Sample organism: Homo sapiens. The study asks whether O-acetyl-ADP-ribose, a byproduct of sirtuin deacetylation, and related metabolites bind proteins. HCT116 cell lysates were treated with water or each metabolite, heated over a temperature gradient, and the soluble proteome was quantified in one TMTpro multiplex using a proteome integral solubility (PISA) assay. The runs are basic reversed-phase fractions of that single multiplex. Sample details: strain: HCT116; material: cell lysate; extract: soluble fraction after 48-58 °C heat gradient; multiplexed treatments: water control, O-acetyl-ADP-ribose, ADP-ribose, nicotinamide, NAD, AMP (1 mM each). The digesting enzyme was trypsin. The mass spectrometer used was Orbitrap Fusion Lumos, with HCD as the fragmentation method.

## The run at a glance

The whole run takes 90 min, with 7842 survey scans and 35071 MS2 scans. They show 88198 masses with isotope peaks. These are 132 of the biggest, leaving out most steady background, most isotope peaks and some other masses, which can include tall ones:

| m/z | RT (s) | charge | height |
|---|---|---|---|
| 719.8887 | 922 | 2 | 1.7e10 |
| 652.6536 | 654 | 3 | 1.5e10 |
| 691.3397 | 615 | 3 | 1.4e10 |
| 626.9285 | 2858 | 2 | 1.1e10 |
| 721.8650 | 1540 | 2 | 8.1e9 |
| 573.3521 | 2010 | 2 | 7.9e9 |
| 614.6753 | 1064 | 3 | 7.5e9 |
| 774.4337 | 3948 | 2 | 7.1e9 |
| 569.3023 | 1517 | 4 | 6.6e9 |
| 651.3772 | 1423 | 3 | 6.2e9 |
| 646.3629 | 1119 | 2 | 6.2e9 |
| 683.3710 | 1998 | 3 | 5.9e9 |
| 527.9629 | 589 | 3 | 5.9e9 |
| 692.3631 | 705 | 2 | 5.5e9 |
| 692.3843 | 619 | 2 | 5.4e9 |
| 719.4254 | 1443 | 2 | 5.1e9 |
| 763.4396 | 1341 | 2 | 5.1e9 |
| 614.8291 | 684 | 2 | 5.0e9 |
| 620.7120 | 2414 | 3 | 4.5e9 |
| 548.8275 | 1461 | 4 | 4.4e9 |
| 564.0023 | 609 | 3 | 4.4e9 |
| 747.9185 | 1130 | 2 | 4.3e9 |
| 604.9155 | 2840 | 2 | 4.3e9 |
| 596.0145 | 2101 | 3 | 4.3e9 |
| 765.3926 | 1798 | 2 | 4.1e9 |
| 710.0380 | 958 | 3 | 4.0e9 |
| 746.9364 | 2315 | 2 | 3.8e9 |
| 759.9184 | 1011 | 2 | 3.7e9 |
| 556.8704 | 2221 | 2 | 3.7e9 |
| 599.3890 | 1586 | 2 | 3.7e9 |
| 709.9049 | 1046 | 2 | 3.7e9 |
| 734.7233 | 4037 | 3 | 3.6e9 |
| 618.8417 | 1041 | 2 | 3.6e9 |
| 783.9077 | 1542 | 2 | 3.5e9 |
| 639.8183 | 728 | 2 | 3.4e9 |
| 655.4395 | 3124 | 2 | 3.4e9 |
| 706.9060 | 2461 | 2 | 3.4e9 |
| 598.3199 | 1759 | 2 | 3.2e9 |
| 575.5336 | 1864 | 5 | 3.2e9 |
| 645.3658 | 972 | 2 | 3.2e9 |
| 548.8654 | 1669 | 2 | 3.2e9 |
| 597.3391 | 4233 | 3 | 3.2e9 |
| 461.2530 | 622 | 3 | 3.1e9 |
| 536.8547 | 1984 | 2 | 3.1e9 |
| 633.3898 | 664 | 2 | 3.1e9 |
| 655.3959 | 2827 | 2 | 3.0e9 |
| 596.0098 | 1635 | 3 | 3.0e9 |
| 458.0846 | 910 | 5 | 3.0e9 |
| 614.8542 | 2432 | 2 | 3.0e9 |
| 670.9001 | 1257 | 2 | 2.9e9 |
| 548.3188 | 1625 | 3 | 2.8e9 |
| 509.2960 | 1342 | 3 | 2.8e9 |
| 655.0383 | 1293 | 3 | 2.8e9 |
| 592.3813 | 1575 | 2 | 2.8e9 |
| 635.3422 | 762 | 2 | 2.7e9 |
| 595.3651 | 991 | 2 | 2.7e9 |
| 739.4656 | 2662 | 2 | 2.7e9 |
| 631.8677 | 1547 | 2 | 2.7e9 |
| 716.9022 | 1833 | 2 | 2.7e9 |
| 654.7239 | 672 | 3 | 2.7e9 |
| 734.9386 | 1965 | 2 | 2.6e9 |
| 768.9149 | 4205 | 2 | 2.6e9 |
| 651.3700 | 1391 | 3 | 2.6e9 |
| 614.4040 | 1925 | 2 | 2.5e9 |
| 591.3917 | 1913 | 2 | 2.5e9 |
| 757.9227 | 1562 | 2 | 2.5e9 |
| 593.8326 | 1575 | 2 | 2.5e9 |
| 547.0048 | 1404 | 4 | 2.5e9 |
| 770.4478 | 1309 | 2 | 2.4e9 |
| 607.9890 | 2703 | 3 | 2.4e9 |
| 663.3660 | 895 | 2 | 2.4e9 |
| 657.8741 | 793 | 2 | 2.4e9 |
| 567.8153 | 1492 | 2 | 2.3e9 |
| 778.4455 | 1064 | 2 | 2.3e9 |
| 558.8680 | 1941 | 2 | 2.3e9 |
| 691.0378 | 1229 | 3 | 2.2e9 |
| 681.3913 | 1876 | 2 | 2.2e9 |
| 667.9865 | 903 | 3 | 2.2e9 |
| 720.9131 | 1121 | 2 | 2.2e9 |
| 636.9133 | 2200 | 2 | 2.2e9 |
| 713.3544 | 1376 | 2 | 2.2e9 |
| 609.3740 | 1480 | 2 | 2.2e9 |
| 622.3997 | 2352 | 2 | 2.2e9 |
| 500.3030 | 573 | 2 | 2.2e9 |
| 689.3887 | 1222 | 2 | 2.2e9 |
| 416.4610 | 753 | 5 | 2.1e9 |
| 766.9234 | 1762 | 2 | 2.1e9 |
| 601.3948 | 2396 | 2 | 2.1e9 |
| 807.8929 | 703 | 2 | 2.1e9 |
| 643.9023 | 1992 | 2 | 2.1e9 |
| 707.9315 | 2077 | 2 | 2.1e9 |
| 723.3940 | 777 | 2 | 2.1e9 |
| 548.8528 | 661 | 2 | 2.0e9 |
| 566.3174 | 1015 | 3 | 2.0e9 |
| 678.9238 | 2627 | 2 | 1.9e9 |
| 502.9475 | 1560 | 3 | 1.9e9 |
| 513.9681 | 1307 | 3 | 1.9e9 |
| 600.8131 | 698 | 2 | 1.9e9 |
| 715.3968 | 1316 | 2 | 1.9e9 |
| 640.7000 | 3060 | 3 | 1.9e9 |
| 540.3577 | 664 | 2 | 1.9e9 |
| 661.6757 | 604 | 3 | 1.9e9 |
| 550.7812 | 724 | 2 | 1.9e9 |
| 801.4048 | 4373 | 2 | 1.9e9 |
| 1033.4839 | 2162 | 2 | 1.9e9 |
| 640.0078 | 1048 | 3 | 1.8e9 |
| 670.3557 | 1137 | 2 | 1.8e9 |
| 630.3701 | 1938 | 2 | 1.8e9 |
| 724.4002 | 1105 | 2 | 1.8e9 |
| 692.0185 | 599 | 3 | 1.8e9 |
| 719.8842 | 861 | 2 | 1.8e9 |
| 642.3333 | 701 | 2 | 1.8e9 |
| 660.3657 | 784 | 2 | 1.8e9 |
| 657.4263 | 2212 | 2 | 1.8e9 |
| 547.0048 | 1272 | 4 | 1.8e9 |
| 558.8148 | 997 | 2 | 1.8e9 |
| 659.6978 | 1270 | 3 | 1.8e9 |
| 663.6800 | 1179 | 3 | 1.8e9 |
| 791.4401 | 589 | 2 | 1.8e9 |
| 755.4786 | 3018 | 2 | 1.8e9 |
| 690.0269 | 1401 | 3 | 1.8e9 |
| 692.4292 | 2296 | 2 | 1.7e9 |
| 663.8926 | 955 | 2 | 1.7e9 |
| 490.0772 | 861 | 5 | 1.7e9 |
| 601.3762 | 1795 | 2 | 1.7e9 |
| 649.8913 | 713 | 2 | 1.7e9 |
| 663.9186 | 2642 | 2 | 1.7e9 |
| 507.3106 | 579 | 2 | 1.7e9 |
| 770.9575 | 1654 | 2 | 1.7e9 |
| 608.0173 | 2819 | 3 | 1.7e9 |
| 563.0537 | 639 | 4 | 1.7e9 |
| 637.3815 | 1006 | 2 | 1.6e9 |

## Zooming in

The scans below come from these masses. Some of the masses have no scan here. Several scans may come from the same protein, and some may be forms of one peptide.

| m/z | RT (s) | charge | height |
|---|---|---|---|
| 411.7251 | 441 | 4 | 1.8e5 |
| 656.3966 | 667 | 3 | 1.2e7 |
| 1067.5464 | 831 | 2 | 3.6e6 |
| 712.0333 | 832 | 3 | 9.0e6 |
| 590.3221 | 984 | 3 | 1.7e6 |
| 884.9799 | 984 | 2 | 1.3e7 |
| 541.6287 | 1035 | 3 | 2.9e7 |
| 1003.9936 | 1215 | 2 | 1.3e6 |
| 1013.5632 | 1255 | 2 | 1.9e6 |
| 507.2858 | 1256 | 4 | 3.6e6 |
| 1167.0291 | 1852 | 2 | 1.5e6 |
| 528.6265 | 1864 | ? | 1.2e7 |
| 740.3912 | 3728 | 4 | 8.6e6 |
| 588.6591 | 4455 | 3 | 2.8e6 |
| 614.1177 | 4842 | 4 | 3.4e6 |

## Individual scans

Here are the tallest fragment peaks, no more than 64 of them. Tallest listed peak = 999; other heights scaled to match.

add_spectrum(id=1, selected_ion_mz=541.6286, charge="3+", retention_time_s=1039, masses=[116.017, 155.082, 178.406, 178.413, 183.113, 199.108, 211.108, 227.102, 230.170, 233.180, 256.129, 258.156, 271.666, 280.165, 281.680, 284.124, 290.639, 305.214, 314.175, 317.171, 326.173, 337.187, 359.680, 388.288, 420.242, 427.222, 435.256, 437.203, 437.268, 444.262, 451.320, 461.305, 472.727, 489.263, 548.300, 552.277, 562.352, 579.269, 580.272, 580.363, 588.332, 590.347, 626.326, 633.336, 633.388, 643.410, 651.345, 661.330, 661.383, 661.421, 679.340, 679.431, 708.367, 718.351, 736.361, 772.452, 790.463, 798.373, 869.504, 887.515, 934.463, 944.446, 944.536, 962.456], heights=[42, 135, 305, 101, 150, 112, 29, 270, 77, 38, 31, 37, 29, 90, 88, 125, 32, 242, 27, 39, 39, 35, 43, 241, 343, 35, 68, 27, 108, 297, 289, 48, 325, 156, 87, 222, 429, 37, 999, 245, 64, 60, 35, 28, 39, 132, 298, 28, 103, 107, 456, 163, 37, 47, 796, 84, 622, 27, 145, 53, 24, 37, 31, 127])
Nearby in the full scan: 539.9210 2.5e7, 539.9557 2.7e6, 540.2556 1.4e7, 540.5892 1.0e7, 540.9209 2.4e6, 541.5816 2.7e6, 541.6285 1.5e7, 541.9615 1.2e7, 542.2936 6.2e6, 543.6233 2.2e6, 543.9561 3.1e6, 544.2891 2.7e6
Suggested sequence: [+304.2071]-DC[+57.0215]VGPE[-18.0106]VEK[+304.2071] 0.55 or [+304.2071]-DC[+57.0215]VGPEVE[-18.0106]K[+304.2071] 0.35
Protein: Phosphoglycerate kinase 1 (PGK1, P00558)
What each peak is for the leading candidate:
  155.082 internal-GP
  183.113 internal-E[-18.0106]V-CO
  211.108 internal-E[-18.0106]V
  281.680 y2-H2O++
  305.214 tag ion
  420.242 b1
  435.256 y5-H2O++
  437.203 internal-PE[-18.0106]VE
  444.262 y5++
  451.320 y1
  552.277 a2
  562.352 y2-H2O
  580.272 b2
  580.363 y2
  651.345 a3
  661.330 b3-H2O
  661.421 y3-H2O
  679.340 b3
  679.431 y3
  708.367 a4
  718.351 b4-H2O
  736.361 b4
  772.452 y4-H2O
  790.463 y4
  869.504 y5-H2O
  887.515 y5
  944.446 b6
  944.536 y6

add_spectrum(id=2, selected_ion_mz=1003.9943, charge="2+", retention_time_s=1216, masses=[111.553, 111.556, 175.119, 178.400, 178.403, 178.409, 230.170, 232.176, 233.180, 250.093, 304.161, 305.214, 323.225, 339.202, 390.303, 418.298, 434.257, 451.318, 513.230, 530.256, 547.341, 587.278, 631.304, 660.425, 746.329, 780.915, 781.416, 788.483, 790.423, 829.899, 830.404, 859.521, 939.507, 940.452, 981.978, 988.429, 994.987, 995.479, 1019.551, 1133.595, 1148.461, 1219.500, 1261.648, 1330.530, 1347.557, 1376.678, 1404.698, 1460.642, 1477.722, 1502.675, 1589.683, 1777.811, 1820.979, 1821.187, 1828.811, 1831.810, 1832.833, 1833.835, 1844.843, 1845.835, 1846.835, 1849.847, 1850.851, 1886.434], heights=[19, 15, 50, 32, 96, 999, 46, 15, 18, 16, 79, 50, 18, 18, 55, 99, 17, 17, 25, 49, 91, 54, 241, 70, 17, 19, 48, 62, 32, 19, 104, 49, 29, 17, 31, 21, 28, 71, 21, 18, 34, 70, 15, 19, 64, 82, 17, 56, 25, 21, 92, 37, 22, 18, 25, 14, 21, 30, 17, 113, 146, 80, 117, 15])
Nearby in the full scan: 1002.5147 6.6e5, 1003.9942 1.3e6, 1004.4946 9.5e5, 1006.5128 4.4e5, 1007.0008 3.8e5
Suggested sequence: [+304.2071]-IELQAC[+57.0215]NQDTPEER 0.99
Protein: Insulin receptor (INSR, P06213)
What each peak is:
  175.119 y1
  304.161 y2
  305.214 tag ion
  390.303 a1
  418.298 b1
  513.230 y4-NH3
  530.256 y4
  547.341 b2
  631.304 y5
  660.425 b3
  746.329 y6
  788.483 b4
  859.521 b5
  988.429 y8
  994.987 prec-H2O++
  995.479 prec-NH3++
  1019.551 b6
  1133.595 b7
  1148.461 y9
  1219.500 y10
  1261.648 b8
  1330.530 y11-NH3
  1347.557 y11
  1376.678 b9
  1460.642 y12
  1477.722 b10
  1589.683 y13

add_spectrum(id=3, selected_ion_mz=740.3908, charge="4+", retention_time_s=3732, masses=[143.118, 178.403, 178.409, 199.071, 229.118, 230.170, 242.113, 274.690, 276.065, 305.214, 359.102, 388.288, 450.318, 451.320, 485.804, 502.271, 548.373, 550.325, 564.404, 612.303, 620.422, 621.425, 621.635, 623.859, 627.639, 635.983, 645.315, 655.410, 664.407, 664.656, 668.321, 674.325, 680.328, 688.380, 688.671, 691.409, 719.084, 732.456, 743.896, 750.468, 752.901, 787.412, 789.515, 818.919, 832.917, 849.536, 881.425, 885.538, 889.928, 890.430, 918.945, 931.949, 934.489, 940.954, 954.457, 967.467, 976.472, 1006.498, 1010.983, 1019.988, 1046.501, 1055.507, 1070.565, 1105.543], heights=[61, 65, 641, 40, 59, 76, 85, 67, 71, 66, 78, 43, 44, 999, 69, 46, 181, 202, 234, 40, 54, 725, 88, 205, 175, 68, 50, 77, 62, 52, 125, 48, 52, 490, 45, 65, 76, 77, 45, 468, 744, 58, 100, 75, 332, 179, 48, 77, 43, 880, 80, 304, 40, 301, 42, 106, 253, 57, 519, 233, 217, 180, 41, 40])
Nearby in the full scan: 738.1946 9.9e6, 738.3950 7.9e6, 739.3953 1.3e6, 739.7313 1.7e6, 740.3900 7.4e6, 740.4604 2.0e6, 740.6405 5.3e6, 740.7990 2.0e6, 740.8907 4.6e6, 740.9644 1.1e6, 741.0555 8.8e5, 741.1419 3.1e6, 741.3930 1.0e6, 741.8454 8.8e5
Suggested sequence: [+304.2071]-ERPGLIEFEEC[+57.0215]DTASAVEGIK[+304.2071] 0.99
Protein: F-BAR domain only protein 2 (FCHO2, Q0JRZ9)
What each peak is:
  229.118 internal-VE
  276.065 internal-C[+57.0215]D
  305.214 tag ion
  451.320 y1
  485.804 b6++
  550.325 b7++
  564.404 y2
  621.425 y3
  623.859 b8++
  688.380 b9++
  732.456 y4-H2O
  743.896 b10-H2O++
  750.468 y4
  752.901 b10++
  832.917 b11++
  849.536 y5
  881.425 b12-H2O++
  890.430 b12++
  931.949 b13-H2O++
  940.954 b13++
  967.467 b14-H2O++
  976.472 b14++
  1010.983 b15-H2O++
  1019.988 b15++
  1046.501 b16-H2O++
  1055.507 b16++

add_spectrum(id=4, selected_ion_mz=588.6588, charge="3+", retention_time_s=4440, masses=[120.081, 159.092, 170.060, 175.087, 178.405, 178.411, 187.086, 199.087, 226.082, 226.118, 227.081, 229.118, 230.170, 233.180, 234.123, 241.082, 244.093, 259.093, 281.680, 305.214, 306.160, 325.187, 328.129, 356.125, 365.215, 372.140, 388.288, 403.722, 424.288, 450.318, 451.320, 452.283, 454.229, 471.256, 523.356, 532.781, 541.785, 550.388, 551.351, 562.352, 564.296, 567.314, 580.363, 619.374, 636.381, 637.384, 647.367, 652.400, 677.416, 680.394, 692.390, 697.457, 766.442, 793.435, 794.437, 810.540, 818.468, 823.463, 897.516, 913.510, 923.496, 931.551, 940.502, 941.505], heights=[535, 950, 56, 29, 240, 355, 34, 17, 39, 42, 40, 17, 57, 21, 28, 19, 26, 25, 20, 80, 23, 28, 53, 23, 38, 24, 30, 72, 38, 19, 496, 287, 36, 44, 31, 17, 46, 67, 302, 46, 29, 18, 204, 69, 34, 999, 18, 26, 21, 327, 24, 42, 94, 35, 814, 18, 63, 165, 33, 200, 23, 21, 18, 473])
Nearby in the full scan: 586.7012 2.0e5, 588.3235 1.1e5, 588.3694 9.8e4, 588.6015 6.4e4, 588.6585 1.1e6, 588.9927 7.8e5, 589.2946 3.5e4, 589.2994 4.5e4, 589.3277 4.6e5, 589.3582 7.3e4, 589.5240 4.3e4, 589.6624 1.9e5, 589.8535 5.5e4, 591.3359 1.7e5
Suggested sequence: [+304.2071]-FVENFWGEK[+304.2071] 0.99
Protein: F-BAR domain only protein 2 (FCHO2, Q0JRZ9)
What each peak is:
  120.081 F immonium
  159.092 W immonium
  226.082 internal-EN-H2O
  229.118 internal-VE
  244.093 internal-EN
  281.680 y2-H2O++
  305.214 tag ion
  403.722 y4-NH3++
  424.288 a1
  451.320 y1
  452.283 b1
  523.356 a2
  551.351 b2
  562.352 y2-H2O
  580.363 y2
  619.374 y3-H2O
  637.384 y3
  652.400 a3
  680.394 b3
  766.442 a4
  794.437 b4
  823.463 y4
  913.510 a5
  923.496 b5-H2O
  941.505 b5

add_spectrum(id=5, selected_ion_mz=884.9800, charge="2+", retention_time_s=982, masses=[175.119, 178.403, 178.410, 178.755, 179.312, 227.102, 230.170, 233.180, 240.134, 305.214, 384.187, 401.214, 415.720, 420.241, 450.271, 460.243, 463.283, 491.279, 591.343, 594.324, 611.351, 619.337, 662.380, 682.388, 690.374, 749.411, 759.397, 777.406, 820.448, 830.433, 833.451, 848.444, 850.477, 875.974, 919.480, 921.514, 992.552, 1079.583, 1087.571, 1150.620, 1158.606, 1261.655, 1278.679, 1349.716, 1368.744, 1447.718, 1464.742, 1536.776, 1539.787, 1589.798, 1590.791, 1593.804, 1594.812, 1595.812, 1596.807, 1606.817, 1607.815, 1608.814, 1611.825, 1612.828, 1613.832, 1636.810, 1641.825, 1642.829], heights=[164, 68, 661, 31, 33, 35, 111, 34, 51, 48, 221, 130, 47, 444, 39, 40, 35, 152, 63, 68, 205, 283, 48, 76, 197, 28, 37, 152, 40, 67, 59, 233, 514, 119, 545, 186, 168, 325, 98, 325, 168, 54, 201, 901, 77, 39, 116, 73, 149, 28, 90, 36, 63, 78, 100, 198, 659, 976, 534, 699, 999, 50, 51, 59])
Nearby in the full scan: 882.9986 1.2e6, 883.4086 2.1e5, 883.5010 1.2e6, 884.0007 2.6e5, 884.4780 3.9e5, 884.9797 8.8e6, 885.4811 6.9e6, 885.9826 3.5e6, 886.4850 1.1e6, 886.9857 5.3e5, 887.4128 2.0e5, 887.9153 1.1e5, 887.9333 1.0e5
Suggested sequence: [+304.2071]-DAQASAAPAAPLPER 0.99
Protein: Equilibrative nucleoside transporter 1 (SLC29A1, Q99808)
What each peak is:
  175.119 y1
  227.102 internal-PE
  240.134 internal-AAP
  305.214 tag ion
  384.187 y3-NH3
  401.214 y3
  420.241 b1
  450.271 internal-PAAPL
  463.283 a2
  491.279 b2
  591.343 a3
  594.324 y5-NH3
  611.351 y5
  619.337 b3
  662.380 a4
  682.388 y6
  690.374 b4
  749.411 a5
  759.397 b5-H2O
  777.406 b5
  820.448 a6
  830.433 b6-H2O
  833.451 y8-NH3
  848.444 b6
  850.477 y8
  875.974 prec-H2O++
  919.480 b7
  921.514 y9
  992.552 y10
  1079.583 y11
  1087.571 b9
  1150.620 y12
  1158.606 b10
  1261.655 y13-NH3
  1278.679 y13
  1349.716 y14
  1368.744 b12

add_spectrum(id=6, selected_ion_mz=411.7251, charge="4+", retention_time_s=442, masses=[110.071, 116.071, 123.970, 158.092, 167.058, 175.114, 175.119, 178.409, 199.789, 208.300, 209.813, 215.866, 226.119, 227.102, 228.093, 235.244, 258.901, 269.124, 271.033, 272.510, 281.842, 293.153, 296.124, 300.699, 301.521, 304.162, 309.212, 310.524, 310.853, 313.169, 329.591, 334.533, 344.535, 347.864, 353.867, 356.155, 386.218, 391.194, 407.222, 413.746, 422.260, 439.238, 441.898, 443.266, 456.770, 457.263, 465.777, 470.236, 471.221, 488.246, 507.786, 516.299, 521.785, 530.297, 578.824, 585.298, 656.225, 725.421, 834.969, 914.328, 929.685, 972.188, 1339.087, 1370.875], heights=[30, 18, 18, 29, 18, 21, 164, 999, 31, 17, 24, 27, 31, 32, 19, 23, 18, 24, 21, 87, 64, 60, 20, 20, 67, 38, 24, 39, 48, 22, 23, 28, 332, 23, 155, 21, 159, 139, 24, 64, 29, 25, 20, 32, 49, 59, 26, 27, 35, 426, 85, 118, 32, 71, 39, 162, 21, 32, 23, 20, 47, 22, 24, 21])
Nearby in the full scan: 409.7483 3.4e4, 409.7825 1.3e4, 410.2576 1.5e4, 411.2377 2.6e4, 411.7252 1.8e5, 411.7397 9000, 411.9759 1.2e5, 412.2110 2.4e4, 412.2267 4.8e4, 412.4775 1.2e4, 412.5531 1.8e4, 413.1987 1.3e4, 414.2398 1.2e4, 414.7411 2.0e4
Suggested sequence: [+304.2071]-RRPESEPPSER 0.99
Protein: MARVEL domain-containing protein 3 (MARVELD3, Q96A59)
What each peak is:
  158.092 y1-NH3
  175.119 y1
  227.102 internal-PE
  281.842 b4+++
  293.153 y5++
  300.699 b2-NH3++
  304.162 y2
  309.212 b2++
  310.853 b5+++
  353.867 b6+++
  386.218 b7+++
  391.194 y3
  407.222 prec-H2O++++
  413.746 b4-NH3++
  422.260 b4++
  456.770 b5-H2O++
  457.263 b5-NH3++
  465.777 b5++
  470.236 y4-H2O
  471.221 y4-NH3
  488.246 y4
  521.785 b6-NH3++
  530.297 b6++
  578.824 b7++
  585.298 y5

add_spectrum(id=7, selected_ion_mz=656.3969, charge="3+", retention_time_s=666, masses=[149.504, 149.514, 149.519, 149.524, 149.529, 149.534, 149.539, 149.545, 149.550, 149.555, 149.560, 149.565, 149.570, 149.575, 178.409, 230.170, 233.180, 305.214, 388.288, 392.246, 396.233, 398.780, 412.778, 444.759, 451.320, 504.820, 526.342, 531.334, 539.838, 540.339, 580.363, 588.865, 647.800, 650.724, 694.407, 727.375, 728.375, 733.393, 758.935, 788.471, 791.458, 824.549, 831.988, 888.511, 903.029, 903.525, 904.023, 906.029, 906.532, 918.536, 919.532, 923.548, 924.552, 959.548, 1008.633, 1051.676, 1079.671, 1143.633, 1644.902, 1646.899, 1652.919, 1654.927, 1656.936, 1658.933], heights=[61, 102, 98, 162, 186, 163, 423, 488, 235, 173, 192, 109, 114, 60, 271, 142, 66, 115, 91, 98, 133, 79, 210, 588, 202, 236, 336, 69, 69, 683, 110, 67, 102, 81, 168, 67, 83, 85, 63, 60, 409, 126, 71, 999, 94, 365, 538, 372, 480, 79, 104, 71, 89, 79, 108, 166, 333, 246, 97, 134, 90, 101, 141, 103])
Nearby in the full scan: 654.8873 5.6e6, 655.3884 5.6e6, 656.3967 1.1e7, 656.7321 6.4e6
Suggested sequence: [+304.2071]-SK[+304.2071]PSAPPNEK[+304.2071] 0.99
Protein: F-BAR domain only protein 2 (FCHO2, Q0JRZ9)
What each peak is:
  305.214 tag ion
  392.246 b1
  396.233 y4++
  412.778 b2++
  444.759 y5++
  451.320 y1
  504.820 b4++
  531.334 b5-H2O++
  540.339 b5++
  580.363 y2
  588.865 b6++
  650.724 prec-NH3+++
  694.407 y3
  758.935 b9++
  788.471 y9++
  791.458 y4
  824.549 b2
  888.511 y5
  959.548 y6
  1008.633 b4
  1051.676 a5
  1079.671 b5
  1143.633 y8

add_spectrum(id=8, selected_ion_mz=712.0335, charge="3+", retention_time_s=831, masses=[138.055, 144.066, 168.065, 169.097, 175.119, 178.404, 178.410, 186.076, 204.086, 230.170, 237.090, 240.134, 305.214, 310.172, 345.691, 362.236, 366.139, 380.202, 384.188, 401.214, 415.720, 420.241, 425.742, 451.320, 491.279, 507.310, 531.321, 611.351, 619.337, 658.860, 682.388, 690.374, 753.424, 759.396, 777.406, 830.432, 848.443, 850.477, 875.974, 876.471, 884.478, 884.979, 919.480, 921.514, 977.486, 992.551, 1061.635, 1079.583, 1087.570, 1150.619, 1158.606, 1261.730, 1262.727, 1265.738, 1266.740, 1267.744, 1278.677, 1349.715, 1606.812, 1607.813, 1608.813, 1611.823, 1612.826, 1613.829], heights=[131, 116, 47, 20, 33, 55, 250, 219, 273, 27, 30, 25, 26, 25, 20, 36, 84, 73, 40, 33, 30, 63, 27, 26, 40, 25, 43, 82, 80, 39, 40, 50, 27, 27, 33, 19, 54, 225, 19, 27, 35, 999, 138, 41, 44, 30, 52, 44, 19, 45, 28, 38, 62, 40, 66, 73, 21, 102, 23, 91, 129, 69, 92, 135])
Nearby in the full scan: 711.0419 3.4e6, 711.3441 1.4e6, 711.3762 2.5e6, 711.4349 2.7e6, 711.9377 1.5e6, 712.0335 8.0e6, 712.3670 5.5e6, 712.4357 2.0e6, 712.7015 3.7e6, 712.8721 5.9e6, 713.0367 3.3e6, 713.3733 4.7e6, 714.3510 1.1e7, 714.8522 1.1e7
Suggested sequence: [+304.2071]-DAQAS[+365.1322]AAPAAPLPER 0.90
Protein: Equilibrative nucleoside transporter 1 (SLC29A1, Q99808)
What each peak is:
  138.055 HexNAc fragment
  144.066 HexNAc fragment
  168.065 HexNAc-2H2O
  169.097 internal-AP
  175.119 y1
  186.076 HexNAc-H2O
  204.086 HexNAc
  240.134 internal-AAP
  305.214 tag ion
  366.139 HexHexNAc
  384.188 y3-NH3
  401.214 y3
  420.241 b1
  425.742 y8++
  491.279 b2
  611.351 y5
  619.337 b3
  682.388 y6
  690.374 b4
  753.424 y7
  759.396 b5-H2O
  777.406 b5
  830.432 b6-H2O
  848.443 b6
  850.477 y8
  884.979 Y0++
  919.480 b7
  921.514 y9
  992.551 y10
  1079.583 y11
  1087.570 b9
  1150.619 y12
  1158.606 b10
  1278.677 y13
  1349.715 y14

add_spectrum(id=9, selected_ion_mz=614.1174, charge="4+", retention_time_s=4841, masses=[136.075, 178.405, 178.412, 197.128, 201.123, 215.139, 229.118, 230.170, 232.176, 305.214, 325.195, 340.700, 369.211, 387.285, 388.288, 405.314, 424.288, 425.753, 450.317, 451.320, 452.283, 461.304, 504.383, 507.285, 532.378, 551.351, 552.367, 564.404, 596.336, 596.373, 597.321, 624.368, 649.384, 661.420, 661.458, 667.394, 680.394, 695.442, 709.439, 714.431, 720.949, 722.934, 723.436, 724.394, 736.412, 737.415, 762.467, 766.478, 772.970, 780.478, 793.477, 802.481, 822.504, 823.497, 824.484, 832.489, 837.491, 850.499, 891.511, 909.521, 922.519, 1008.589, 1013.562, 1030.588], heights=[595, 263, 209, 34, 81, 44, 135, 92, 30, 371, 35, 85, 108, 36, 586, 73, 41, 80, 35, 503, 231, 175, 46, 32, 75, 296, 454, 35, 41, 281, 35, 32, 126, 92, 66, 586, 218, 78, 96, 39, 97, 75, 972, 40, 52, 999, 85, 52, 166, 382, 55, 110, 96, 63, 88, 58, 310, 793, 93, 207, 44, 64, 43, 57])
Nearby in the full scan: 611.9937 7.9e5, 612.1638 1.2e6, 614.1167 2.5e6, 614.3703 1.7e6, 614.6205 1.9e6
Suggested sequence: [+304.2071]-FVEGLYK[+304.2071]VELDTK[+304.2071] 0.50 or [+304.2071]-FVEGIYK[+304.2071]VEIDTK[+304.2071] 0.50
Protein: Transthyretin (TTR, P02766)
What each peak is for the leading candidate:
  136.075 Y immonium
  201.123 internal-VE-CO
  229.118 internal-VE
  305.214 tag ion
  325.195 y3-H2O++
  424.288 a1
  451.320 y1
  452.283 b1
  504.383 internal-K[+304.2071]V-CO
  532.378 internal-K[+304.2071]V
  551.351 b2
  552.367 y2
  596.373 internal-YK[+304.2071]
  649.384 y3-H2O
  661.420 internal-K[+304.2071]VE
  667.394 y3
  680.394 b3
  695.442 internal-YK[+304.2071]V
  714.431 b7-H2O++
  720.949 y7++
  723.436 b7++
  737.415 b4
  762.467 y4-H2O
  766.478 internal-GLYK[+304.2071]
  772.970 b8++
  780.478 y4
  793.477 y8-H2O++
  802.481 y8++
  822.504 a5
  824.484 internal-YK[+304.2071]VE
  832.489 b5-H2O
  837.491 b9++
  850.499 b5
  891.511 y5-H2O
  909.521 y5
  1008.589 y6
  1013.562 b6

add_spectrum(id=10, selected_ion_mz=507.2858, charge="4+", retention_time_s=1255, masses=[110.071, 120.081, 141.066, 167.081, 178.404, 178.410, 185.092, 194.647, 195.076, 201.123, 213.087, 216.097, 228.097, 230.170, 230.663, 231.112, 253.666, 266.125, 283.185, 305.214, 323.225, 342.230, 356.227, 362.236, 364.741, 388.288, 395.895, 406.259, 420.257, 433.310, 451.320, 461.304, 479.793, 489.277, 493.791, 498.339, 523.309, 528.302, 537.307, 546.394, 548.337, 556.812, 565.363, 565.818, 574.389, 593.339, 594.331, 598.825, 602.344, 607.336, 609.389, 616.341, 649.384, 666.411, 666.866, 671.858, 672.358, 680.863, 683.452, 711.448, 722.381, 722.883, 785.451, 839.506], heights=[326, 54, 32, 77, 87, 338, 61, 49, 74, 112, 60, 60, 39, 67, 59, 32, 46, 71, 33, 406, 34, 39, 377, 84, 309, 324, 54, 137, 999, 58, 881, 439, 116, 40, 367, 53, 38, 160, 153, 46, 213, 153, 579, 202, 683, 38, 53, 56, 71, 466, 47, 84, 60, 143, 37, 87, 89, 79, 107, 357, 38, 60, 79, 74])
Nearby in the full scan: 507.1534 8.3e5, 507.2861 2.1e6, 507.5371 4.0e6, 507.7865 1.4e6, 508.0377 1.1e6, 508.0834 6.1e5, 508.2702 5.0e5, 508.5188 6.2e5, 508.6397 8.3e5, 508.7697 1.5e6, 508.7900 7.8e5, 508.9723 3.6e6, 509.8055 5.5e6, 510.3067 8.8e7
Suggested sequence: [+304.2071]-GVLHQFSGTETNK[+304.2071] 0.99
Protein: Adenylate kinase 4, mitochondrial (AK4, P27144)
What each peak is:
  110.071 H immonium
  120.081 F immonium
  216.097 internal-TN
  266.125 internal-HQ
  283.185 y2++
  305.214 tag ion
  356.227 b4++
  362.236 b1
  420.257 b5++
  433.310 a2
  451.320 y1
  461.304 b2
  493.791 b6++
  528.302 b7-H2O++
  537.307 b7++
  546.394 a3
  548.337 y2-NH3
  556.812 b8-H2O++
  565.363 y2
  565.818 b8++
  574.389 b3
  607.336 b9-H2O++
  616.341 b9++
  649.384 y3-NH3
  666.411 y3
  671.858 b10-H2O++
  672.358 b10-H2O++ isotope
  680.863 b10++
  683.452 a4
  711.448 b4
  722.381 b11-H2O++
  722.883 b11-H2O++ isotope
  839.506 b5

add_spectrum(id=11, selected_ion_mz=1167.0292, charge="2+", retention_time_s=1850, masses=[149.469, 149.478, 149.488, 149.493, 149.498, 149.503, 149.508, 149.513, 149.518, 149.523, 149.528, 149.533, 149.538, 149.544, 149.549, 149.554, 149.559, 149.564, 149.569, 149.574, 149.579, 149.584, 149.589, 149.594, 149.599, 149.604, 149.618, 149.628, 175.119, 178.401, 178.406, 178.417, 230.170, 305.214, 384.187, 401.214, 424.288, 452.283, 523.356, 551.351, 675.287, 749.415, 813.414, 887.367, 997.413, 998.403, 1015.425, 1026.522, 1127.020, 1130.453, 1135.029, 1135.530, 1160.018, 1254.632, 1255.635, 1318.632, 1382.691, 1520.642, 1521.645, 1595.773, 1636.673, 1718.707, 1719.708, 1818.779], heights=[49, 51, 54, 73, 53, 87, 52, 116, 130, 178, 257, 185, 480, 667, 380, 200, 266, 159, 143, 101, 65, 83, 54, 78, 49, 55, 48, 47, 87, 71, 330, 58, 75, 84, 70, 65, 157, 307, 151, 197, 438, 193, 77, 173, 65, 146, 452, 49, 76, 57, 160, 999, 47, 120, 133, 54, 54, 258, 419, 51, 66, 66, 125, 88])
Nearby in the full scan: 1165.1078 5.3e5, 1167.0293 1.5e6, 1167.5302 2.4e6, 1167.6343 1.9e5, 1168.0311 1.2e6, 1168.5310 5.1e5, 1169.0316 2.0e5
Suggested sequence: [+304.2071]-FVM[+15.9949]DGGYLDQPDNC[+57.0215]PER 0.99
Protein: Insulin receptor (INSR, P06213)
What each peak is:
  175.119 y1
  305.214 tag ion
  384.187 y3-NH3
  401.214 y3
  424.288 a1
  452.283 b1
  523.356 a2
  551.351 b2
  675.287 y5
  749.415 b4-CH4SO
  813.414 b4
  887.367 y7
  997.413 y8-H2O
  998.403 y8-NH3
  1015.425 y8
  1026.522 b7-CH4SO
  1130.453 y9
  1135.029 prec-CH4SO++
  1254.632 b9-CH4SO
  1255.635 b9-CH4SO isotope
  1318.632 b9
  1382.691 b10-CH4SO
  1520.642 y13
  1521.645 y13 isotope
  1718.707 y15-CH4SO
  1719.708 y15-CH4SO isotope

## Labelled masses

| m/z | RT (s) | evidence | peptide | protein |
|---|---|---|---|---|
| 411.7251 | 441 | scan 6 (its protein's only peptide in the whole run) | [+304.2071]-RRPESEPPSER | MARVELD3 (rests on one peptide) |
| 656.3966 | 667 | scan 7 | [+304.2071]-SK[+304.2071]PSAPPNEK[+304.2071] | FCHO2 |
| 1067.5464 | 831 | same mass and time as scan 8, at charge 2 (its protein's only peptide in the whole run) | [+304.2071]-DAQAS[+365.1322]AAPAAPLPER | SLC29A1 (rests on one peptide) |
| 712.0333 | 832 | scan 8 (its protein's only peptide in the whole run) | [+304.2071]-DAQAS[+365.1322]AAPAAPLPER | SLC29A1 (rests on one peptide) |
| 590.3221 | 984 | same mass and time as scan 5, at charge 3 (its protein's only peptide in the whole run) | [+304.2071]-DAQASAAPAAPLPER | SLC29A1 (rests on one peptide) |
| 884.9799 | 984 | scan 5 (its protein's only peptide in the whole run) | [+304.2071]-DAQASAAPAAPLPER | SLC29A1 (rests on one peptide) |
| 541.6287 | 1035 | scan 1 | [+304.2071]-DC[+57.0215]VGPE[-18.0106]VEK[+304.2071] (site uncertain) | PGK1 |
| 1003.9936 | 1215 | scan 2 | [+304.2071]-IELQAC[+57.0215]NQDTPEER | INSR |
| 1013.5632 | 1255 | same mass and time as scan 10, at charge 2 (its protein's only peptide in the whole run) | [+304.2071]-GVLHQFSGTETNK[+304.2071] | AK4 (rests on one peptide) |
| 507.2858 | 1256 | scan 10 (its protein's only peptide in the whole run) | [+304.2071]-GVLHQFSGTETNK[+304.2071] | AK4 (rests on one peptide) |
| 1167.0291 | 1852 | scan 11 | [+304.2071]-FVM[+15.9949]DGGYLDQPDNC[+57.0215]PER | INSR |
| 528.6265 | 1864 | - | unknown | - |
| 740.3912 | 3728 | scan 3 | [+304.2071]-ERPGLIEFEEC[+57.0215]DTASAVEGIK[+304.2071] | FCHO2 |
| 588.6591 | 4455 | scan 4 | [+304.2071]-FVENFWGEK[+304.2071] | FCHO2 |
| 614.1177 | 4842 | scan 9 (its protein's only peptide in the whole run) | [+304.2071]-FVEGLYK[+304.2071]VELDTK[+304.2071] (I or L uncertain) | TTR (rests on one peptide) |

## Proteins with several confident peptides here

- Scans 2 and 11: 2 peptides of Insulin receptor (INSR, P06213). These scans cover residues 820-833 and 1248-1264 of its 1382 residues.
- Scans 3, 4 and 7: 3 peptides of F-BAR domain only protein 2 (FCHO2, Q0JRZ9). These scans cover residues 6-14, 263-283 and 410-419 of its 810 residues.